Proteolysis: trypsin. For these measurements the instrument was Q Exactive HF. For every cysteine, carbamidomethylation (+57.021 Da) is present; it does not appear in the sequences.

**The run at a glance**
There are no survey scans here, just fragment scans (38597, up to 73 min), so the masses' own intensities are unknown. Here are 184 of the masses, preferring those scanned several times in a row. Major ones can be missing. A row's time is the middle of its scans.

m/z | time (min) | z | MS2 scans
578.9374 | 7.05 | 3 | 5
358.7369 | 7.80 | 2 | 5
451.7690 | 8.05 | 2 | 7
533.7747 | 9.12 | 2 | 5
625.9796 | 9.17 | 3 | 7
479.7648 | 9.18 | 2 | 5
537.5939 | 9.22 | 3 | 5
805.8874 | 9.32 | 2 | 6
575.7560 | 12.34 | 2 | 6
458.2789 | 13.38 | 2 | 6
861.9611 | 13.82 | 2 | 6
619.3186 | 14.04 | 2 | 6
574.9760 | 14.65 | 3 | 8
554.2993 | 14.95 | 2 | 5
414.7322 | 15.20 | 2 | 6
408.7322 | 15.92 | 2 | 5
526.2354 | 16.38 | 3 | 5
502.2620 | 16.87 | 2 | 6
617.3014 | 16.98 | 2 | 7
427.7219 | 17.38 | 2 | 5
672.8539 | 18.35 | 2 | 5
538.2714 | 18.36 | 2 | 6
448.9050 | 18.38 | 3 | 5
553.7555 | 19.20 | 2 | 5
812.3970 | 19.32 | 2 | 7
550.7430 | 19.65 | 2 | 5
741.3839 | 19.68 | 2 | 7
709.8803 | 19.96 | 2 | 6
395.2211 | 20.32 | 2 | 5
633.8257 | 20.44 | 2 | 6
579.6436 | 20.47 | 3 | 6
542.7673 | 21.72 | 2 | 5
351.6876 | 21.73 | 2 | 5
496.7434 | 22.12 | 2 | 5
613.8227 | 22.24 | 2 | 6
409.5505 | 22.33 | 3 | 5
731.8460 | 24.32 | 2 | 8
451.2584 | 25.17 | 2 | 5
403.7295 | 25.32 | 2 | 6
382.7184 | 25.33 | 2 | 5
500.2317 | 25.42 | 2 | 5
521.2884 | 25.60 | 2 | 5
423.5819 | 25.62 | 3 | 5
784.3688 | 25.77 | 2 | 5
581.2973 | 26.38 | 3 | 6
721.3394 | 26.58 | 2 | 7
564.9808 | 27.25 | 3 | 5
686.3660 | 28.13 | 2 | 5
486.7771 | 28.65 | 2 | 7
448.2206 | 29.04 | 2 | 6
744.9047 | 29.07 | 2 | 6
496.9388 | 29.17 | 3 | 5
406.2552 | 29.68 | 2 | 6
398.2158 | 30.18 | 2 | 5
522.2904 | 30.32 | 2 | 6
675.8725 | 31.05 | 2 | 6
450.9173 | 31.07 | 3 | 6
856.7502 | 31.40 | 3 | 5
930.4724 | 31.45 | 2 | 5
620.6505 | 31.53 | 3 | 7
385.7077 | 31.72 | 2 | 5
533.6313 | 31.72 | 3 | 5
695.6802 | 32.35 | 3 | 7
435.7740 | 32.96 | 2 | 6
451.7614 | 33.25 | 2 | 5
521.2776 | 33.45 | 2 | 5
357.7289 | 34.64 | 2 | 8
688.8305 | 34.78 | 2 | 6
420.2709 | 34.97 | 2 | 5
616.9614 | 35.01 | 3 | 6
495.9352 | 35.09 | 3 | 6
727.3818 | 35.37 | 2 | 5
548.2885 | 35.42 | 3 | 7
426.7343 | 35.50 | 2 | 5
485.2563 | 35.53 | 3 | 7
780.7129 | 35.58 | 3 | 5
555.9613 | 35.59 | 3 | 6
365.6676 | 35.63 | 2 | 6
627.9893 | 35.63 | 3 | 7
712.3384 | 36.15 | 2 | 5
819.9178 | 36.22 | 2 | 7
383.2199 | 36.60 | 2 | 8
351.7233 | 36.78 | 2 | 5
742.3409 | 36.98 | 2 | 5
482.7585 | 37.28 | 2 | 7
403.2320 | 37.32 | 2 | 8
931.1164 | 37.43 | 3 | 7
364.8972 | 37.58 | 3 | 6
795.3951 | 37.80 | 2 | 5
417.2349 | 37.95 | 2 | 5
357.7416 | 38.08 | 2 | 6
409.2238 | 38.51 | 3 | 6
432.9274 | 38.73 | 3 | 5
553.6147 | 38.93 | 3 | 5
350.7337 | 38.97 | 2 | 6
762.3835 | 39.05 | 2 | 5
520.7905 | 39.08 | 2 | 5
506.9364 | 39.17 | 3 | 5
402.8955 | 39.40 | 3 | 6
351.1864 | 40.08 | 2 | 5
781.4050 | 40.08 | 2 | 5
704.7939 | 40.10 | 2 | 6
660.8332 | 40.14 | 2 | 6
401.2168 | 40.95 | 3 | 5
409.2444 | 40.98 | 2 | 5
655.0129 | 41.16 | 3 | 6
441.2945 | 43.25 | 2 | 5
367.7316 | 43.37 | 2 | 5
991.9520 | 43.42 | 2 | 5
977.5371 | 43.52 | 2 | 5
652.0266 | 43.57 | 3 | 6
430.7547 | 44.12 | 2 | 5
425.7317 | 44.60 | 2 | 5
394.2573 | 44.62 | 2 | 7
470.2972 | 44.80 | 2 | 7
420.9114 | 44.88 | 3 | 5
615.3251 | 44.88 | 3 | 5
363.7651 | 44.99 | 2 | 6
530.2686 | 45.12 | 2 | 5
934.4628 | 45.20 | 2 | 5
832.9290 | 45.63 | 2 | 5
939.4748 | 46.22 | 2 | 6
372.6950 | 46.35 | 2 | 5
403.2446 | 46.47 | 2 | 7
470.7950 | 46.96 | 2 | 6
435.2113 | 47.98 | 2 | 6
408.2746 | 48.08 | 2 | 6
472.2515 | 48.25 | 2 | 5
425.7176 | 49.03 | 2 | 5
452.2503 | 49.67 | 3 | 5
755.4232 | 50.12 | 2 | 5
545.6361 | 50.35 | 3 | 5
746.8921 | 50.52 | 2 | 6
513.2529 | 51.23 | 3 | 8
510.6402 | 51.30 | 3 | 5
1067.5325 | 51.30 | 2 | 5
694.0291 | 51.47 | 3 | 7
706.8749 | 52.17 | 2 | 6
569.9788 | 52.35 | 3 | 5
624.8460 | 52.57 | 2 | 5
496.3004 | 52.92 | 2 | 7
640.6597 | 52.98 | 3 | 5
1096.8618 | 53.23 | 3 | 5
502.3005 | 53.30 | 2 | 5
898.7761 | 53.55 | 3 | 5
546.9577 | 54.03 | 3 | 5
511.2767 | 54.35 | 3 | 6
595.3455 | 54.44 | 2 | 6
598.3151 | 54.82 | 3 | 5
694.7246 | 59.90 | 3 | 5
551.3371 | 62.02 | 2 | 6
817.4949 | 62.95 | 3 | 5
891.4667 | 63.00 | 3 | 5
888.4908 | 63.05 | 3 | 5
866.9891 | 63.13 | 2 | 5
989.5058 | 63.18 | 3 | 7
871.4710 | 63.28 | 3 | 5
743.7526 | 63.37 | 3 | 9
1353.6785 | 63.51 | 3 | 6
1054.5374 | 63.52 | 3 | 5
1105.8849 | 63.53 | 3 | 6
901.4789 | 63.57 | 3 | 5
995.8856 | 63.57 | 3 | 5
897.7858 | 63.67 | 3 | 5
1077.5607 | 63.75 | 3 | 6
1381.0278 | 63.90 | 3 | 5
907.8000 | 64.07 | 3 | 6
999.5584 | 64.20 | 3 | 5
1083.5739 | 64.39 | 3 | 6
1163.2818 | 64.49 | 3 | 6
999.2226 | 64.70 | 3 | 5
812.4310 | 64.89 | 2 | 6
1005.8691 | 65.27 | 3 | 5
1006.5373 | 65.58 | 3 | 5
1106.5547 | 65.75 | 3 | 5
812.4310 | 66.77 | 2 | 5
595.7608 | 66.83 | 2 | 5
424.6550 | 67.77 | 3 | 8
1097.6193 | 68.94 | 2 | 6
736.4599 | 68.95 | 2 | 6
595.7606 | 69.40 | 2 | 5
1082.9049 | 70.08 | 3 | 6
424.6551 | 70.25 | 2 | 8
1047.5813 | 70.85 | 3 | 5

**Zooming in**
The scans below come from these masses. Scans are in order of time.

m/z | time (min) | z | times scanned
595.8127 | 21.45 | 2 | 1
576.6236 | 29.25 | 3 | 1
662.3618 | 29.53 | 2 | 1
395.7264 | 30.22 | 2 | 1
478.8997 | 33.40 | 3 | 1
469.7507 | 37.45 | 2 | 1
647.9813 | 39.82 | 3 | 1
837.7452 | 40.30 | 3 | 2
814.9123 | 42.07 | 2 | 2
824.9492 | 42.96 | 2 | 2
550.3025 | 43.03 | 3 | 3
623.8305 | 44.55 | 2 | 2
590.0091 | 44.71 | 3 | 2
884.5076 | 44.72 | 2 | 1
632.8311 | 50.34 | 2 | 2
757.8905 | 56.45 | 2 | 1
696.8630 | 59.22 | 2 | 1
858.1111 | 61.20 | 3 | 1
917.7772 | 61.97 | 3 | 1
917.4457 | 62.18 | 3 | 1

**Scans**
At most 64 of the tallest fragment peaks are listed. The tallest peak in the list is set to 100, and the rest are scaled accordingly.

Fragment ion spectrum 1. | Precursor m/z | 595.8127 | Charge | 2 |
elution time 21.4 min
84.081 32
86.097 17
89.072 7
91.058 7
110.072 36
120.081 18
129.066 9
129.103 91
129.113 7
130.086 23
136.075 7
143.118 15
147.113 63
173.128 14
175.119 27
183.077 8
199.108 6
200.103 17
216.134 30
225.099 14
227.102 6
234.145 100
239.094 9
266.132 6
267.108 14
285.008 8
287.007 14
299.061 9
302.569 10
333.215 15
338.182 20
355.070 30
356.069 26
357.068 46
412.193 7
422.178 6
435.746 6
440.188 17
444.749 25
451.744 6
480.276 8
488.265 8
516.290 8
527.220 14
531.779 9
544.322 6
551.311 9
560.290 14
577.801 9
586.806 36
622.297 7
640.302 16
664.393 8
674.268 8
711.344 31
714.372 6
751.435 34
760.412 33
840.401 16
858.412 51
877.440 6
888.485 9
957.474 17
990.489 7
Sequences that fit:
  AGSSHSIAFVSK [almost certain, 99%]
What each peak is: 147.113: y1; 234.145: y2; 333.215: y3; 480.276: y4; 551.311: y5; 664.393: y6; 751.435: y7; 888.485: y8; 444.749: y8^2; 488.265: y9^2; 531.779: y10^2; 560.290: y11^2; 129.066: b2; 440.188: b5; 527.220: b6; 640.302: b7; 711.344: b8; 858.412: b9; 957.474: b10; 129.103: y1-18; 130.086: y1-17; 216.134: y2-18; 435.746: y8-18^2; 422.178: b5-18; 622.297: b7-18; 840.401: b9-18; 412.193: a5; 586.806: p-18^2; 225.099: internal SH; 338.182: internal HSI; 84.081: K-17 immonium; 86.097: L/I immonium; 110.072: H immonium; 120.081: F immonium

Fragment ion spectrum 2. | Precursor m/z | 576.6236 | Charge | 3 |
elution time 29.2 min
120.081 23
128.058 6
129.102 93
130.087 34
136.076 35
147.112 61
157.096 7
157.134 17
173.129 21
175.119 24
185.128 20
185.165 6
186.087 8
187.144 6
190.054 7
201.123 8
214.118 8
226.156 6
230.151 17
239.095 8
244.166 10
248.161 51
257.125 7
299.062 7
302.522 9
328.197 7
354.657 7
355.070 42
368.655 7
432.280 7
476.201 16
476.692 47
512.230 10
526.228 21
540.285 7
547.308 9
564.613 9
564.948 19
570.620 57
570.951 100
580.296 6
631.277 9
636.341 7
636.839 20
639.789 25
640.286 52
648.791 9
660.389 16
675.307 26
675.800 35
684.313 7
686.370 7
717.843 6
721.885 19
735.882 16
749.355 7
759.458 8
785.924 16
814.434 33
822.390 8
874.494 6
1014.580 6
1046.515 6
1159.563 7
Sequences that fit:
  QESDRHTDVLDAITK [almost certain, 99%]
What each peak is: 147.112: y1; 248.161: y2; 432.280: y4; 547.308: y5; 660.389: y6; 759.458: y7; 874.494: y8; 735.882: y13^2; 648.791: b11^2; 684.313: b12^2; 129.102: y1-18; 130.087: y1-17; 230.151: y2-18; 368.655: b6-17^2; 476.201: b8-18^2; 476.692: b8-17^2; 526.228: b9-17^2; 639.789: b11-18^2; 640.286: b11-17^2; 675.307: b12-18^2; 675.800: b12-17^2; 570.620: p-18^3; 570.951: p-17^3; 157.134: internal AI-28; 185.128: internal AI

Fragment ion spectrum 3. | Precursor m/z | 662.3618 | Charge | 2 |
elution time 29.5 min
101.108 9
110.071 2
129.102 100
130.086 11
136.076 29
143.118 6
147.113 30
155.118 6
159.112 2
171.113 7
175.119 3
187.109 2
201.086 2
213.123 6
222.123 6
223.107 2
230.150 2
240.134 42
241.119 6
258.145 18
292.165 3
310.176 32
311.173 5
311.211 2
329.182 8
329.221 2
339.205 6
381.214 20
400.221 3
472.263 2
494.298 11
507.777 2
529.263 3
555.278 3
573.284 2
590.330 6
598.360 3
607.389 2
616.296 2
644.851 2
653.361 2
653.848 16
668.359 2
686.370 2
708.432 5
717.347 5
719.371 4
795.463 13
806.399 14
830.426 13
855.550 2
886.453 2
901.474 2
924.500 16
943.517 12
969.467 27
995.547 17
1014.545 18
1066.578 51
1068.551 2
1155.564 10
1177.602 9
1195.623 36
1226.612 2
Sequences that fit:
  KEAAESTLLAYK [almost certain, 99%]
What each peak is: 147.113: y1; 310.176: y2; 381.214: y3; 494.298: y4; 607.389: y5; 708.432: y6; 795.463: y7; 924.500: y8; 995.547: y9; 1066.578: y10; 1195.623: y11; 258.145: b2; 329.182: b3; 400.221: b4; 529.263: b5; 616.296: b6; 717.347: b7; 830.426: b8; 943.517: b9; 472.263: b9^2; 1014.545: b10; 507.777: b10^2; 1177.602: b11; 129.102: y1-18; 130.086: y1-17; 292.165: y2-18; 240.134: b2-18; 241.119: b2-17; 311.173: b3-18; 101.108: a1; 230.150: a2; 653.361: p-18^2; 653.848: p-17^2; 201.086: internal EA; 136.076: Y immonium

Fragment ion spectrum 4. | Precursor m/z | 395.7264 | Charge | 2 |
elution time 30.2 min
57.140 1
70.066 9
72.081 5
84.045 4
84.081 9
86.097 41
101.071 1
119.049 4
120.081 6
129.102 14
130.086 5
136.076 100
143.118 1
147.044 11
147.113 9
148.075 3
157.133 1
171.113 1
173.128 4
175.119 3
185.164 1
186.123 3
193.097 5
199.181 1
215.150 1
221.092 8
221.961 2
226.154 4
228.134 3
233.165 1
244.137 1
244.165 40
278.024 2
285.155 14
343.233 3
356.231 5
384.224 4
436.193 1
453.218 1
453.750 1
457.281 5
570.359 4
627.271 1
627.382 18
Sequences that fit:
  YGINVPK [almost certain, 99%]
What each peak is: 147.113: y1; 244.165: y2; 343.233: y3; 457.281: y4; 570.359: y5; 627.382: y6; 221.092: b2; 129.102: y1-18; 130.086: y1-17; 226.154: y2-18; 193.097: a2; 143.118: internal GI-28; 171.113: internal GI; 228.134: internal IN; 285.155: internal GIN; 384.224: internal GINV; 70.066: P immonium; 72.081: V immonium; 84.081: K-17 immonium; 86.097: L/I immonium; 136.076: Y immonium

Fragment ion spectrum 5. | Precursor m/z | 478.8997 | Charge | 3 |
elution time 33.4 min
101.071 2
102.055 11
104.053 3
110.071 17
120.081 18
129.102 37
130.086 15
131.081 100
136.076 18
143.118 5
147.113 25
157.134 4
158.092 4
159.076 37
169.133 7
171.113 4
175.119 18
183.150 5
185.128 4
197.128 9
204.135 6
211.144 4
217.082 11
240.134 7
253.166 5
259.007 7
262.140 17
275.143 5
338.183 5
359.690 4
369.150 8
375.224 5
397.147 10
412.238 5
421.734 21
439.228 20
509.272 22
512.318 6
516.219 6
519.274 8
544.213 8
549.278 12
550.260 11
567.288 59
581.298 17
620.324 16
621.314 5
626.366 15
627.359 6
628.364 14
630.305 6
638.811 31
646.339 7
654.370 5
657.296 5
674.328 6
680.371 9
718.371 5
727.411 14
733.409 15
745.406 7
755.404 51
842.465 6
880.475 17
Sequences that fit:
  SADGSHFLTGSLDK [almost certain, 99%]
What each peak is: 147.113: y1; 262.140: y2; 375.224: y3; 519.274: y5; 620.324: y6; 733.409: y7; 880.475: y8; 509.272: y9^2; 581.298: y11^2; 638.811: y12^2; 674.328: y13^2; 159.076: b2; 129.102: y1-18; 130.086: y1-17; 630.305: y12-17^2; 131.081: a2; 397.147: internal DGSH; 110.071: H immonium; 120.081: F immonium

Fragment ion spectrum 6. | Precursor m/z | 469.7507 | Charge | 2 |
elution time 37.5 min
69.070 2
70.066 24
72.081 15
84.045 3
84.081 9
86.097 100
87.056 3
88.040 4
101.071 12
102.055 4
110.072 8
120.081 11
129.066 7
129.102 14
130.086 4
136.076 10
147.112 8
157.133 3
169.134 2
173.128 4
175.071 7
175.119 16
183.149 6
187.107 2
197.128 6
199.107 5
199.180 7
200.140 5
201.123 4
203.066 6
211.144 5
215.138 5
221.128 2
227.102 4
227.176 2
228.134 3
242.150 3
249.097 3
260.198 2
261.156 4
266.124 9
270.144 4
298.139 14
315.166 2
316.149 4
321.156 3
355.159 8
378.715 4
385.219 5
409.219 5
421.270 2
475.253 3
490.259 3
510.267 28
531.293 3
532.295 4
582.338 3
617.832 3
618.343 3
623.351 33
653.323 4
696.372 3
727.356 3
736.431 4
Sequences that fit:
  DSIITAYR [highly likely, 95%]
What each peak is: 175.119: y1; 409.219: y3; 510.267: y4; 623.351: y5; 736.431: y6; 203.066: b2; 316.149: b3; 321.156: y2-17; 298.139: b3-18; 88.040: a1; 175.071: a2; 173.128: internal SI-28; 197.128: internal IT-18; 199.180: internal II-28; 201.123: internal SI; 215.138: internal IT; 227.176: internal II; 86.097: L/I immonium; 136.076: Y immonium

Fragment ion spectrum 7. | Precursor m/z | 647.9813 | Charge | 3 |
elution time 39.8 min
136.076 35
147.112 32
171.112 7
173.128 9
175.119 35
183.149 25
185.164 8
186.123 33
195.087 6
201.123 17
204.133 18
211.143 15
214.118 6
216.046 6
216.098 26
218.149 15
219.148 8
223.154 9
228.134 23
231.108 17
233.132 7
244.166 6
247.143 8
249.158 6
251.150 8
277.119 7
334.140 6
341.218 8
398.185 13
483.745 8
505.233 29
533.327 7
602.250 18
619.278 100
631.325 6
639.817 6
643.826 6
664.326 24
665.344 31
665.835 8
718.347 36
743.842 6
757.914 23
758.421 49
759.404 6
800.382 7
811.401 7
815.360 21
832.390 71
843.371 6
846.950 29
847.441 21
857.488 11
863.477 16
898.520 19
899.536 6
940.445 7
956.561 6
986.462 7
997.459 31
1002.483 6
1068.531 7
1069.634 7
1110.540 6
Sequences that fit:
  GKYSEVFEGINVNSNER [almost certain, 99%]
What each peak is: 175.119: y1; 505.233: y4; 619.278: y5; 718.347: y6; 832.390: y7; 1002.483: y9; 639.817: y11^2; 186.123: b2; 664.326: b6; 811.401: b7; 940.445: b8; 997.459: b9; 1110.540: b10; 602.250: y5-17; 815.360: y7-17; 171.112: internal GI; 214.118: internal NV; 219.148: internal VF-28; 228.134: internal IN; 247.143: internal VF; 277.119: internal FE; 334.140: internal FEG; 136.076: Y immonium

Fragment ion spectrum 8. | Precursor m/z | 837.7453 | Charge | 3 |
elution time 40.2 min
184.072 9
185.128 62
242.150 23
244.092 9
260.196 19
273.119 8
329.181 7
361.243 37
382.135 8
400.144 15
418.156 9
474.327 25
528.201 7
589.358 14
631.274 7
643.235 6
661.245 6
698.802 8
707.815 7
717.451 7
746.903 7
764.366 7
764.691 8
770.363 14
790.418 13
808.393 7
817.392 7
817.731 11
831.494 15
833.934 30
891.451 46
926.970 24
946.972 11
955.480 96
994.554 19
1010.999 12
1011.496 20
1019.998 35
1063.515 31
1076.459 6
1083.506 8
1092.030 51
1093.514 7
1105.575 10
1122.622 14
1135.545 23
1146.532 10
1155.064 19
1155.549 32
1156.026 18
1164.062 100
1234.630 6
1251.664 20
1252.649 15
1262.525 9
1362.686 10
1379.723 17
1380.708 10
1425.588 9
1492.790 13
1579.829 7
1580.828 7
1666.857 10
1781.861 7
Sequences that fit:
  AIGSGSEGADSSLQEQYNKDLTLK [almost certain, 99%]
What each peak is: 260.196: y2; 361.243: y3; 474.327: y4; 589.358: y5; 717.451: y6; 831.494: y7; 994.554: y8; 1122.622: y9; 1251.664: y10; 1379.723: y11; 1492.790: y12; 746.903: y12^2; 1579.829: y13; 790.418: y13^2; 1666.857: y14; 833.934: y14^2; 891.451: y15^2; 926.970: y16^2; 955.480: y17^2; 1019.998: y18^2; 1063.515: y19^2; 1092.030: y20^2; 1135.545: y21^2; 1164.062: y22^2; 185.128: b2; 242.150: b3; 329.181: b4; 1105.575: y9-17; 1234.630: y10-17; 1362.686: y11-17; 946.972: y17-17^2; 1010.999: y18-18^2; 1011.496: y18-17^2; 1083.506: y20-17^2; 1155.064: y22-18^2; 1155.549: y22-17^2; 244.092: internal GAD; 1580.828: y13 isotope

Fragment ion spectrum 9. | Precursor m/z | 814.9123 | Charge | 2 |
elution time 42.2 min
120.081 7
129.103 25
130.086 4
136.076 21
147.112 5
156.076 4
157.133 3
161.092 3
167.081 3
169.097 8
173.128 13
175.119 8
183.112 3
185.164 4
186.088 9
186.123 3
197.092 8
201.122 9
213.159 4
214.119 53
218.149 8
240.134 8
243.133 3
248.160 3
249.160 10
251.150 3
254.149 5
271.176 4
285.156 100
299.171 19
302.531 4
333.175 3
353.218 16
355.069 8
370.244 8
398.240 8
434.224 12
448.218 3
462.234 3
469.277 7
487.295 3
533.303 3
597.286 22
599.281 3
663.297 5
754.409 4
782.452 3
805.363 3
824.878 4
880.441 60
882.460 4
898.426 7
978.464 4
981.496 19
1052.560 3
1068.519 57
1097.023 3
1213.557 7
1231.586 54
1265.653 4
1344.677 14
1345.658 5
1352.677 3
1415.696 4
Sequences that fit:
  VNALYSSPSIYTDAK [almost certain, 99%]
What each peak is: 147.112: y1; 218.149: y2; 333.175: y3; 434.224: y4; 597.286: y5; 981.496: y9; 1068.519: y10; 1231.586: y11; 1344.677: y12; 1415.696: y13; 214.119: b2; 285.156: b3; 398.240: b4; 129.103: y1-18; 130.086: y1-17; 201.122: y2-17; 197.092: b2-17; 186.123: a2; 370.244: a4; 186.088: internal NA; 299.171: internal NAL; 462.234: internal NALY; 136.076: Y immonium

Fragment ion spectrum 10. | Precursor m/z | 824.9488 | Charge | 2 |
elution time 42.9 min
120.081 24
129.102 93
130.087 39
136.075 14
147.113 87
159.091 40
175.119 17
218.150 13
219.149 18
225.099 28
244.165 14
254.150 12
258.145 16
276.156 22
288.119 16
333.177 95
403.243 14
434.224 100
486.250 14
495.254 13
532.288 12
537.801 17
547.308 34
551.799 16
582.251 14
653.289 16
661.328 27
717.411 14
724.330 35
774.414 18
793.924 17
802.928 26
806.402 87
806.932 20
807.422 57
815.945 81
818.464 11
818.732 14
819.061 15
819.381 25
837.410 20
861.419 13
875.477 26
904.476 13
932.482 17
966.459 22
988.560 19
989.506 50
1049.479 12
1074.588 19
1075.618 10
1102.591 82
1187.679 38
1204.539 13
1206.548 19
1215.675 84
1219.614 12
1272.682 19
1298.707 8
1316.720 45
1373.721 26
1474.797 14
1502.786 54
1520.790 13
Sequences that fit:
  FVREELGTGLLTGEK [almost certain, 99%]
What each peak is: 147.113: y1; 276.156: y2; 333.177: y3; 434.224: y4; 547.308: y5; 717.411: y7; 818.464: y8; 875.477: y9; 988.560: y10; 403.243: b3; 532.288: b4; 661.328: b5; 774.414: b6; 932.482: b8; 989.506: b9; 495.254: b9^2; 1102.591: b10; 551.799: b10^2; 1215.675: b11; 1316.720: b12; 1373.721: b13; 1502.786: b14; 129.102: y1-18; 130.087: y1-17; 258.145: y2-18; 486.250: b9-18^2; 1298.707: b12-18; 219.149: a2; 1074.588: a10; 1187.679: a11; 1474.797: a14; 815.945: p-18^2; 288.119: internal TGE; 120.081: F immonium

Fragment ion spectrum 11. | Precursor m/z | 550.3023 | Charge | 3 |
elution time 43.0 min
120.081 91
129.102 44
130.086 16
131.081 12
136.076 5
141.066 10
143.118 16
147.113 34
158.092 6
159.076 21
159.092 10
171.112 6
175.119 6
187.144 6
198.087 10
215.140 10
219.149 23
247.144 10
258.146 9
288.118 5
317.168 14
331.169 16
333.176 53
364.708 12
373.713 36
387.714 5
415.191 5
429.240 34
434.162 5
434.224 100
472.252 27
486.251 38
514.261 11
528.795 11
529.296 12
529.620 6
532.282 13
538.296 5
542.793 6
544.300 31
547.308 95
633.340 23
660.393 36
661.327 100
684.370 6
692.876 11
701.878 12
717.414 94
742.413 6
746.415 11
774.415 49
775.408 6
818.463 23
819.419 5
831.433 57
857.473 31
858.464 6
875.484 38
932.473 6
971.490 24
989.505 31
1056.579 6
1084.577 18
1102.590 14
The same neutral mass as scan 10, in a different charge state and at about the same time. Shared peaks include scan 10's b10, y1, y3, y4, y5, y7, y8 and y9.
Sequences that fit:
  FVREELGTGLLTGEK [almost certain, 99%]
What each peak is: 147.113: y1; 333.176: y3; 434.224: y4; 547.308: y5; 660.393: y6; 717.414: y7; 818.463: y8; 875.484: y9; 701.878: y13^2; 247.144: b2; 532.282: b4; 661.327: b5; 331.169: b5^2; 774.415: b6; 387.714: b6^2; 831.433: b7; 989.505: b9; 1102.590: b10; 129.102: y1-18; 130.086: y1-17; 258.146: y2-18; 529.296: y5-18; 857.473: y9-18; 858.464: y9-17; 429.240: y9-18^2; 692.876: y13-18^2; 742.413: y14-18^2; 971.490: b9-18; 486.251: b9-18^2; 1084.577: b10-18; 542.793: b10-18^2; 219.149: a2; 746.415: a6; 544.300: p-18^3; 131.081: internal GT-28; 141.066: internal GT-18; 143.118: internal LG-28; 159.076: internal GT; 171.112: internal LG; 187.144: internal LT-28; 215.140: internal LT; 288.118: internal TGE; 415.191: internal REE; 514.261: internal VREE; 120.081: F immonium

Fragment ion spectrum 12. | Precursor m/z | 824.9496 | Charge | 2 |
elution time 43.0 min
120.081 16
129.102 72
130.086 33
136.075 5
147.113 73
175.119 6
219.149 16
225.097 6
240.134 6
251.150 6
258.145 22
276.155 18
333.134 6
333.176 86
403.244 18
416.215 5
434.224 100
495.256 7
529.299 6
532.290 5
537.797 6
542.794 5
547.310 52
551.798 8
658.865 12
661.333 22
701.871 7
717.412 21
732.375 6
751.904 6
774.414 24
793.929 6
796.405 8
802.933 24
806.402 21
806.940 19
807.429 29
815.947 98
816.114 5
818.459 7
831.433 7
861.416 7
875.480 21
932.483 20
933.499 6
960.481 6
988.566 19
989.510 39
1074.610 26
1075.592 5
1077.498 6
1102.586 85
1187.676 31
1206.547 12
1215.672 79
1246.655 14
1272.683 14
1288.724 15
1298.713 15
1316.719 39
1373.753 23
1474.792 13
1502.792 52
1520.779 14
Same neutral mass as scan 11, at another charge and at about the same time. The peaks in common include scan 11's y1, y3, y4, y5, y7, y8, y9 and y13^2.
Sequences that fit:
  FVREELGTGLLTGEK [almost certain, 99%]
What each peak is: 147.113: y1; 276.155: y2; 333.176: y3; 434.224: y4; 547.310: y5; 717.412: y7; 818.459: y8; 875.480: y9; 988.566: y10; 1246.655: y12; 701.871: y13^2; 403.244: b3; 532.290: b4; 661.333: b5; 774.414: b6; 831.433: b7; 416.215: b7^2; 932.483: b8; 989.510: b9; 495.256: b9^2; 1102.586: b10; 551.798: b10^2; 1215.672: b11; 1316.719: b12; 658.865: b12^2; 1373.753: b13; 1502.792: b14; 751.904: b14^2; 129.102: y1-18; 130.086: y1-17; 258.145: y2-18; 529.299: y5-18; 542.794: b10-18^2; 1298.713: b12-18; 219.149: a2; 1187.676: a11; 1288.724: a12; 1474.792: a14; 815.947: p-18^2; 120.081: F immonium

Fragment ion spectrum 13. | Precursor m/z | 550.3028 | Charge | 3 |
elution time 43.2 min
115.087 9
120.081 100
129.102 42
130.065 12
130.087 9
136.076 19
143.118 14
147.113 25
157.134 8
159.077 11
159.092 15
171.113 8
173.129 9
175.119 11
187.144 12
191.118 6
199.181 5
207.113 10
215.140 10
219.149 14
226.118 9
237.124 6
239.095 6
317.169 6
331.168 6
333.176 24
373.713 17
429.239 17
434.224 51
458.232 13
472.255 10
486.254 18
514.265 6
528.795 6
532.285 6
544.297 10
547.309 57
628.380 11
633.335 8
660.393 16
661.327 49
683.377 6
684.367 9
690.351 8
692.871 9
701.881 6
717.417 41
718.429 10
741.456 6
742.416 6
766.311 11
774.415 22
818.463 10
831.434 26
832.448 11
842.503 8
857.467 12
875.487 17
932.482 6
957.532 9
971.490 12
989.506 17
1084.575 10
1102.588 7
The same precursor as scan 11 and at about the same time. Recurring here: that scan's y3, y4, y5, y6, y7, y8, y9 and y13^2.
Sequences that fit:
  FVREELGTGLLTGEK [almost certain, 99%]
What each peak is: 147.113: y1; 333.176: y3; 434.224: y4; 547.309: y5; 660.393: y6; 717.417: y7; 818.463: y8; 875.487: y9; 701.881: y13^2; 532.285: b4; 661.327: b5; 331.168: b5^2; 774.415: b6; 831.434: b7; 932.482: b8; 989.506: b9; 1102.588: b10; 129.102: y1-18; 130.087: y1-17; 857.467: y9-18; 429.239: y9-18^2; 692.871: y13-18^2; 742.416: y14-18^2; 458.232: b8-17^2; 971.490: b9-18; 486.254: b9-18^2; 1084.575: b10-18; 219.149: a2; 633.335: a5; 544.297: p-18^3; 143.118: internal LG-28; 159.077: internal GT; 171.113: internal LG; 187.144: internal LT-28; 215.140: internal LT; 514.265: internal VREE; 120.081: F immonium
Looks chimeric with: FSTGNWDTLEVRPK (3+), giving 628.380: y5; 741.456: y6; 842.503: y7; 957.532: y8

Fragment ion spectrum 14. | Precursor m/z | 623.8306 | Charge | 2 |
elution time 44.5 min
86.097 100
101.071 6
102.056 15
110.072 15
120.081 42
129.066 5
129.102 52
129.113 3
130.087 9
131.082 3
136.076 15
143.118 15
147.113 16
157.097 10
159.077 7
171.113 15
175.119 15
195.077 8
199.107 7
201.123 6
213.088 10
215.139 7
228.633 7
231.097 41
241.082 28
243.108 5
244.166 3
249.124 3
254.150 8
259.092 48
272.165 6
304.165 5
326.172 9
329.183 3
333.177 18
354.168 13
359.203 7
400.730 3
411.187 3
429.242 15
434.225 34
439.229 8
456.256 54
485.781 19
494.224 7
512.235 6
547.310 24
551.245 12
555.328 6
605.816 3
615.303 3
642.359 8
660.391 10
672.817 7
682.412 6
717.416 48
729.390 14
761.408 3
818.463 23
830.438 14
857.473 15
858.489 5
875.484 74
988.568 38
Against scan 10, this peptide measures about 402.24 Da lighter. Recurring here: that scan's y1, y3, y4, y5, y7, y8, y9 and y10. Moved by the same mass: scan 10's b5 to 259.092 (b2 here).
Sequences that fit:
  EELGTGLLTGEK [almost certain, 99%]
What each peak is: 147.113: y1; 333.177: y3; 434.225: y4; 547.310: y5; 660.391: y6; 717.416: y7; 818.463: y8; 875.484: y9; 988.568: y10; 259.092: b2; 129.102: y1-18; 130.087: y1-17; 400.730: y8-18^2; 857.473: y9-18; 429.242: y9-18^2; 485.781: y10-18^2; 241.082: b2-18; 354.168: b3-18; 411.187: b4-18; 512.235: b5-18; 102.056: a1; 231.097: a2; 131.082: internal GT-28; 143.118: internal LG-28; 159.077: internal GT; 171.113: internal LG; 215.139: internal LT; 329.183: internal LGTG; 86.097: L/I immonium

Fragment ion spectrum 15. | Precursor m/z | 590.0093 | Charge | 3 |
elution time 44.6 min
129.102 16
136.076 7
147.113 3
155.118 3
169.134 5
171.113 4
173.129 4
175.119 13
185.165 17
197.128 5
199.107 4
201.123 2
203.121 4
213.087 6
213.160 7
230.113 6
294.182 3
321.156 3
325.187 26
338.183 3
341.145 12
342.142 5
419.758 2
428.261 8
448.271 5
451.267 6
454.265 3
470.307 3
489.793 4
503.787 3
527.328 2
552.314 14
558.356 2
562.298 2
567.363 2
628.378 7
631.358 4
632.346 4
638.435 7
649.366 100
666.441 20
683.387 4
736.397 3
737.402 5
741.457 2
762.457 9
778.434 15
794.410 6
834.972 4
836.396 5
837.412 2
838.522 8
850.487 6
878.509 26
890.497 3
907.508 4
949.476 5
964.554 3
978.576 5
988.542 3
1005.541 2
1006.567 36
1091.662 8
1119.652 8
Sequences that fit:
  VLTRPVPDQLPTIYR [almost certain, 99%]
What each peak is: 175.119: y1; 338.183: y2; 451.267: y3; 552.314: y4; 649.366: y5; 325.187: y5^2; 762.457: y6; 1005.541: y8; 778.434: y13^2; 834.972: y14^2; 213.160: b2; 470.307: b4; 567.363: b5; 878.509: b8; 1006.567: b9; 503.787: b9^2; 1119.652: b10; 321.156: y2-17; 631.358: y5-18; 632.346: y5-17; 185.165: a2; 978.576: a9; 1091.662: a10; 169.134: internal PV-28; 171.113: internal PT-28; 197.128: internal PV; 199.107: internal PT; 213.087: internal PD; 294.182: internal PVP; 341.145: internal PDQ; 136.076: Y immonium

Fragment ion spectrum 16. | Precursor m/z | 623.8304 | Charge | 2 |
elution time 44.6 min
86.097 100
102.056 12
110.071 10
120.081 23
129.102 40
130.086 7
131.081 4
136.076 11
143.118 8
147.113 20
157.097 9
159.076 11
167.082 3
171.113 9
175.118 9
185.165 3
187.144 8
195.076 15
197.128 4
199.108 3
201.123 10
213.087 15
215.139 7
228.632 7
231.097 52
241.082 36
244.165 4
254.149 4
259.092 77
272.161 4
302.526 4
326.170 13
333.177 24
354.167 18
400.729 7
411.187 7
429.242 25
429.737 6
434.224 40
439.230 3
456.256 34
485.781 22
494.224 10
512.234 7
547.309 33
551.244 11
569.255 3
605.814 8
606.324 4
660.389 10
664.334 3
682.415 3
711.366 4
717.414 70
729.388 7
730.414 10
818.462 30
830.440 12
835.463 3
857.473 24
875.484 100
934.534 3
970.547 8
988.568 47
Same precursor as scan 14 and at about the same time. The peaks in common include scan 14's y3, y4, y5, y6, y7, y8, y9 and y10.
Sequences that fit:
  EELGTGLLTGEK [almost certain, 99%]
What each peak is: 147.113: y1; 333.177: y3; 434.224: y4; 547.309: y5; 660.389: y6; 717.414: y7; 818.462: y8; 875.484: y9; 988.568: y10; 259.092: b2; 129.102: y1-18; 130.086: y1-17; 400.729: y8-18^2; 857.473: y9-18; 429.242: y9-18^2; 429.737: y9-17^2; 485.781: y10-18^2; 241.082: b2-18; 354.167: b3-18; 411.187: b4-18; 512.234: b5-18; 569.255: b6-18; 102.056: a1; 231.097: a2; 131.081: internal GT-28; 143.118: internal LG-28; 159.076: internal GT; 171.113: internal LG; 187.144: internal LT-28; 197.128: internal LT-18; 215.139: internal LT; 254.149: internal LGT-18; 272.161: internal LGT; 86.097: L/I immonium

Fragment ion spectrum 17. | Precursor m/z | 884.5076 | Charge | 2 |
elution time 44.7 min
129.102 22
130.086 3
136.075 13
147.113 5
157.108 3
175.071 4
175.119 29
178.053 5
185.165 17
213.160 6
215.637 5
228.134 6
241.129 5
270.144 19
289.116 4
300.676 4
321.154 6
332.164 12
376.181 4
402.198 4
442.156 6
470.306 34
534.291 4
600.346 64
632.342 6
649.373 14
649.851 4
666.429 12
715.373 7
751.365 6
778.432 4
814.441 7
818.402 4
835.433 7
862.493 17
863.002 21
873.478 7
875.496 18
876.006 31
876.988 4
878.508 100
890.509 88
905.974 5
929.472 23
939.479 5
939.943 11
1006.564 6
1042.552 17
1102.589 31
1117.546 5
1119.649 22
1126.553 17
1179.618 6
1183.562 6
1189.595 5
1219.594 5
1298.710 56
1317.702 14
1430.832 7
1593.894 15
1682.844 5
Same neutral mass as scan 15, in a different charge state and at about the same time. The peaks in common include scan 15's b2, b4, b8, b9, b10, y1 and y13^2.
Sequences that fit:
  VLTRPVPDQLPTIYR [almost certain, 99%]
What each peak is: 175.119: y1; 890.509: y7; 1102.589: y9; 1298.710: y11; 778.432: y13^2; 213.160: b2; 470.306: b4; 666.429: b6; 878.508: b8; 1006.564: b9; 1119.649: b10; 1430.832: b13; 1593.894: b14; 157.108: y1-18; 321.154: y2-17; 632.342: y5-17; 873.478: y7-17; 600.346: b11-17^2; 185.165: a2; 875.496: p-18^2; 136.075: Y immonium; 876.006: p-18^2 isotope

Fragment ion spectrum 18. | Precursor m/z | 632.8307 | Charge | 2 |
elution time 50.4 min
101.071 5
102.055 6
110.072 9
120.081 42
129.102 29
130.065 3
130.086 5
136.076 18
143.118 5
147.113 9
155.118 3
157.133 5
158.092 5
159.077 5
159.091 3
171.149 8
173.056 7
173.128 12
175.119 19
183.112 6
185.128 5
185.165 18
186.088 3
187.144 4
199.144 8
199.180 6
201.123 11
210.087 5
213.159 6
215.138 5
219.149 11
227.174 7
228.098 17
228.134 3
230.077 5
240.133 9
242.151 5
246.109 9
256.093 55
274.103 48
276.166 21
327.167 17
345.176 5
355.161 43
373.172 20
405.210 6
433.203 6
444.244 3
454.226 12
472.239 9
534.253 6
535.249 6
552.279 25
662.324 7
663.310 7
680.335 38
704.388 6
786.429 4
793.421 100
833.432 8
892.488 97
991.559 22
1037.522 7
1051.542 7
Sequences that fit:
  DGTVVLQFETR [almost certain, 99%]
What each peak is: 175.119: y1; 276.166: y2; 405.210: y3; 552.279: y4; 680.335: y5; 793.421: y6; 892.488: y7; 991.559: y8; 173.056: b2; 274.103: b3; 373.172: b4; 472.239: b5; 158.092: y1-17; 535.249: y4-17; 662.324: y5-18; 663.310: y5-17; 256.093: b3-18; 355.161: b4-18; 454.226: b5-18; 246.109: a3; 345.176: a4; 444.244: a5; 159.077: internal GT; 171.149: internal VV-28; 173.128: internal TV-28; 183.112: internal TV-18; 185.165: internal VL-28; 199.144: internal VV; 201.123: internal TV; 213.159: internal VL; 242.151: internal LQ; 101.071: Q immonium; 102.055: E immonium; 120.081: F immonium

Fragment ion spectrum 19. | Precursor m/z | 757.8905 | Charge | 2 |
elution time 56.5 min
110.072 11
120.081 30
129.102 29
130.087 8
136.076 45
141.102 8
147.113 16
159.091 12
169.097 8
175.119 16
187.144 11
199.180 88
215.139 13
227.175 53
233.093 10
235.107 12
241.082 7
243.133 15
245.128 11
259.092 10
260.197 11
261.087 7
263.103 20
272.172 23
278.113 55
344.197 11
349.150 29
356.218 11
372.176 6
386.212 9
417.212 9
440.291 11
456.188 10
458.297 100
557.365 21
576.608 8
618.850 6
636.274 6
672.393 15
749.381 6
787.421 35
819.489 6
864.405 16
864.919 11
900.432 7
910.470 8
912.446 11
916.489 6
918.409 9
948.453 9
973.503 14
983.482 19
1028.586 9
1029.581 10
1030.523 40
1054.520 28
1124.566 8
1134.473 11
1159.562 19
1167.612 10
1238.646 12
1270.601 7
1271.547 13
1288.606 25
Sequences that fit:
  LLEEGWDDVPTLK [almost certain, 99%]
What each peak is: 147.113: y1; 260.197: y2; 458.297: y4; 557.365: y5; 672.393: y6; 787.421: y7; 973.503: y8; 1030.523: y9; 1159.562: y10; 1288.606: y11; 227.175: b2; 356.218: b3; 129.102: y1-18; 130.087: y1-17; 440.291: y4-18; 1270.601: y11-18; 199.180: a2; 749.381: p-17^2; 187.144: internal TL-28; 215.139: internal TL; 241.082: internal EE-18; 243.133: internal LE; 259.092: internal EE; 372.176: internal LEE; 159.091: W immonium

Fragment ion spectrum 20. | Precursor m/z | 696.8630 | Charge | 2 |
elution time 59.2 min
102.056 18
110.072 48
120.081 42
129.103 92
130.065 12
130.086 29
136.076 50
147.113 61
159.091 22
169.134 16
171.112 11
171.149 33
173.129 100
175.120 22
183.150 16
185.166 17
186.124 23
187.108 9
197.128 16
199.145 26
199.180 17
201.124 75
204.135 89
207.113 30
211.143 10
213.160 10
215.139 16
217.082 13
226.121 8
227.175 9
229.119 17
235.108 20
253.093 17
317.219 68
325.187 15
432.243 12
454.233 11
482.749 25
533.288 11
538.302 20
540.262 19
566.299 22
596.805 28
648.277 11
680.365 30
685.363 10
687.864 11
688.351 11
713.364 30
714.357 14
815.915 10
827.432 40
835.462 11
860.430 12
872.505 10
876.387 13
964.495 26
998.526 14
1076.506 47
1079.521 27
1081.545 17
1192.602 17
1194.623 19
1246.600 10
Sequences that fit:
  SLLDHFFTDLGK [almost certain, 99%]
What each peak is: 147.113: y1; 204.135: y2; 317.219: y3; 432.243: y4; 533.288: y5; 680.365: y6; 827.432: y7; 964.495: y8; 482.749: y8^2; 1079.521: y9; 540.262: y9^2; 1192.602: y10; 596.805: y10^2; 201.124: b2; 566.299: b5; 713.364: b6; 860.430: b7; 1076.506: b9; 129.103: y1-18; 130.086: y1-17; 186.124: y2-18; 187.108: y2-17; 173.129: a2; 538.302: a5; 685.363: a6; 687.864: p-18^2; 688.351: p-17^2; 171.112: internal LG; 199.180: internal LL-28; 217.082: internal TD; 227.175: internal LL; 229.119: internal LD; 253.093: internal DH; 110.072: H immonium; 120.081: F immonium

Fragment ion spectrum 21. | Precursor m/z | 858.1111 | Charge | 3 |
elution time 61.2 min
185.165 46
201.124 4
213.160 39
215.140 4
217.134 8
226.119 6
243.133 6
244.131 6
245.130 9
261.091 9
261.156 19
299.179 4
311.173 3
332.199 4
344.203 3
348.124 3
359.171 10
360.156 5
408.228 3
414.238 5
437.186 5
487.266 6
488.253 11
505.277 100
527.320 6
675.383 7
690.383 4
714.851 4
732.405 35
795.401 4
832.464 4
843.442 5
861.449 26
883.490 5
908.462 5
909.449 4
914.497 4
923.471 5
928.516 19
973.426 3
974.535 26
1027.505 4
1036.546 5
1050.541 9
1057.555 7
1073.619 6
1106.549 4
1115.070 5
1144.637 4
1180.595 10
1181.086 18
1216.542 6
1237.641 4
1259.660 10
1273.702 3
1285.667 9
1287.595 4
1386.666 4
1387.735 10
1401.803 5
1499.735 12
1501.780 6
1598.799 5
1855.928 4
Sequences that fit:
  VLMESWYYLKDAVLEGGIPFNK [almost certain, 99%]
What each peak is: 261.156: y2; 408.228: y3; 505.277: y4; 675.383: y6; 732.405: y7; 861.449: y8; 974.535: y9; 1073.619: y10; 1144.637: y11; 1259.660: y12; 832.464: y15^2; 1050.541: y18^2; 1115.070: y19^2; 1180.595: y20^2; 213.160: b2; 344.203: b3; 714.851: b11^2; 1499.735: b12; 1598.799: b13; 244.131: y2-17; 487.266: y4-18; 488.253: y4-17; 843.442: y8-18; 1106.549: y19-17^2; 185.165: a2; 215.140: internal LE-28; 243.133: internal LE; 245.130: internal LM; 261.091: internal ME; 348.124: internal MES; 359.171: internal PFN; 414.238: internal KDAV; 437.186: internal SWY

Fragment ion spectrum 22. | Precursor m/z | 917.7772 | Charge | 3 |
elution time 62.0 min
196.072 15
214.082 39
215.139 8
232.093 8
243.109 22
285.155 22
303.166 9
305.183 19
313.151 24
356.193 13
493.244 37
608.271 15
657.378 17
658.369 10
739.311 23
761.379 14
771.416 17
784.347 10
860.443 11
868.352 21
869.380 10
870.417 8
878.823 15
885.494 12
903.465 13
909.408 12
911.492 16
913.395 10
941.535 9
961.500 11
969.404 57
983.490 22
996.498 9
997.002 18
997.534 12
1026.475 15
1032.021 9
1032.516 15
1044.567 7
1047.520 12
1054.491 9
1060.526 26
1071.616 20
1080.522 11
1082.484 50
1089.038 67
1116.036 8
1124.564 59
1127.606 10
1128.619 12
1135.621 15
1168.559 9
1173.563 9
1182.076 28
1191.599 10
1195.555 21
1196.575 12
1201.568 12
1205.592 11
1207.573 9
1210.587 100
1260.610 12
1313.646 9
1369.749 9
Sequences that fit:
  GSSVGDAGGAADRVLNQLLTEMDGMSAK via the M+1 peak [almost certain, 99%]
What each peak is: 305.183: y3; 493.244: y5; 608.271: y6; 739.311: y7; 868.352: y8; 969.404: y9; 1082.484: y10; 903.465: y16^2; 996.498: y18^2; 1032.021: y19^2; 1060.526: y20^2; 1089.038: y21^2; 1124.564: y22^2; 1182.076: y23^2; 1210.587: y24^2; 232.093: b3; 1313.646: b15; 1080.522: y21-17^2; 1116.036: y22-17^2; 1173.563: y23-17^2; 1201.568: y24-18^2; 214.082: b3-18; 313.151: b4-18; 215.139: internal LT; 243.109: internal NQ; 356.193: internal LNQ; 997.002: y18^2 isotope; 1032.516: y19^2 isotope

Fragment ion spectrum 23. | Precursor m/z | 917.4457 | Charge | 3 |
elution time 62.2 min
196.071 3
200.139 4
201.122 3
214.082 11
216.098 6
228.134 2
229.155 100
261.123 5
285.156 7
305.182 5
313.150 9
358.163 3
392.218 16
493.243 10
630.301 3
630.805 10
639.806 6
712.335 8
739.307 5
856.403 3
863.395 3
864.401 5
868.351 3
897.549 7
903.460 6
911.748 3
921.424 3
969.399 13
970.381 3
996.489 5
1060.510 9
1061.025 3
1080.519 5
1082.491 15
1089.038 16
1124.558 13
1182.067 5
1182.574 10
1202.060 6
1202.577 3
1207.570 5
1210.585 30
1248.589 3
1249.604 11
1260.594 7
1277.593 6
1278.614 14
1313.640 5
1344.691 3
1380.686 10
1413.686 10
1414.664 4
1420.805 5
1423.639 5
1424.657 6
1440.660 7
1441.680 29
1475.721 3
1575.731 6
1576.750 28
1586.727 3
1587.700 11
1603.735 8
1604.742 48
Sequences that fit:
  GSSVGDAGGAADRVLNQLLTEMDGMSAK [almost certain, 99%]
What each peak is: 305.182: y3; 493.243: y5; 739.307: y7; 868.351: y8; 969.399: y9; 1082.491: y10; 903.460: y16^2; 996.489: y18^2; 1060.510: y20^2; 1089.038: y21^2; 1124.558: y22^2; 1182.067: y23^2; 1210.585: y24^2; 1313.640: b15; 200.139: y2-18; 201.122: y2-17; 1080.519: y21-17^2; 1202.060: y24-17^2; 214.082: b3-18; 313.150: b4-18; 911.748: p-17^3; 1182.574: y23^2 isotope

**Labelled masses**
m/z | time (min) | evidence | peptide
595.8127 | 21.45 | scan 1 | AGSSHSIAFVSK
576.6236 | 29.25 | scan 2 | QESDRHTDVLDAITK
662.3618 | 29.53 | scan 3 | KEAAESTLLAYK
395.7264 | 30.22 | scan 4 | YGINVPK
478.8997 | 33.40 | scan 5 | SADGSHFLTGSLDK
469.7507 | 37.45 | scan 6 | DSIITAYR
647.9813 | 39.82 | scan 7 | GKYSEVFEGINVNSNER
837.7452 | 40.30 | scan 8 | AIGSGSEGADSSLQEQYNKDLTLK
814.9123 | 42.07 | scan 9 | VNALYSSPSIYTDAK
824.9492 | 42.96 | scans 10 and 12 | FVREELGTGLLTGEK
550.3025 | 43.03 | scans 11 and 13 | FVREELGTGLLTGEK
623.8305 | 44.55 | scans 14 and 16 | EELGTGLLTGEK
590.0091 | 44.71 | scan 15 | VLTRPVPDQLPTIYR
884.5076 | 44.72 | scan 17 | VLTRPVPDQLPTIYR
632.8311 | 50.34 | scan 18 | DGTVVLQFETR
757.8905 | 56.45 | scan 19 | LLEEGWDDVPTLK
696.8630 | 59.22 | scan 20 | SLLDHFFTDLGK
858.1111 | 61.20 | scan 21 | VLMESWYYLKDAVLEGGIPFNK
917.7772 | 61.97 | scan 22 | GSSVGDAGGAADRVLNQLLTEMDGMSAK via the M+1 peak
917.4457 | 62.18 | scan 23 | GSSVGDAGGAADRVLNQLLTEMDGMSAK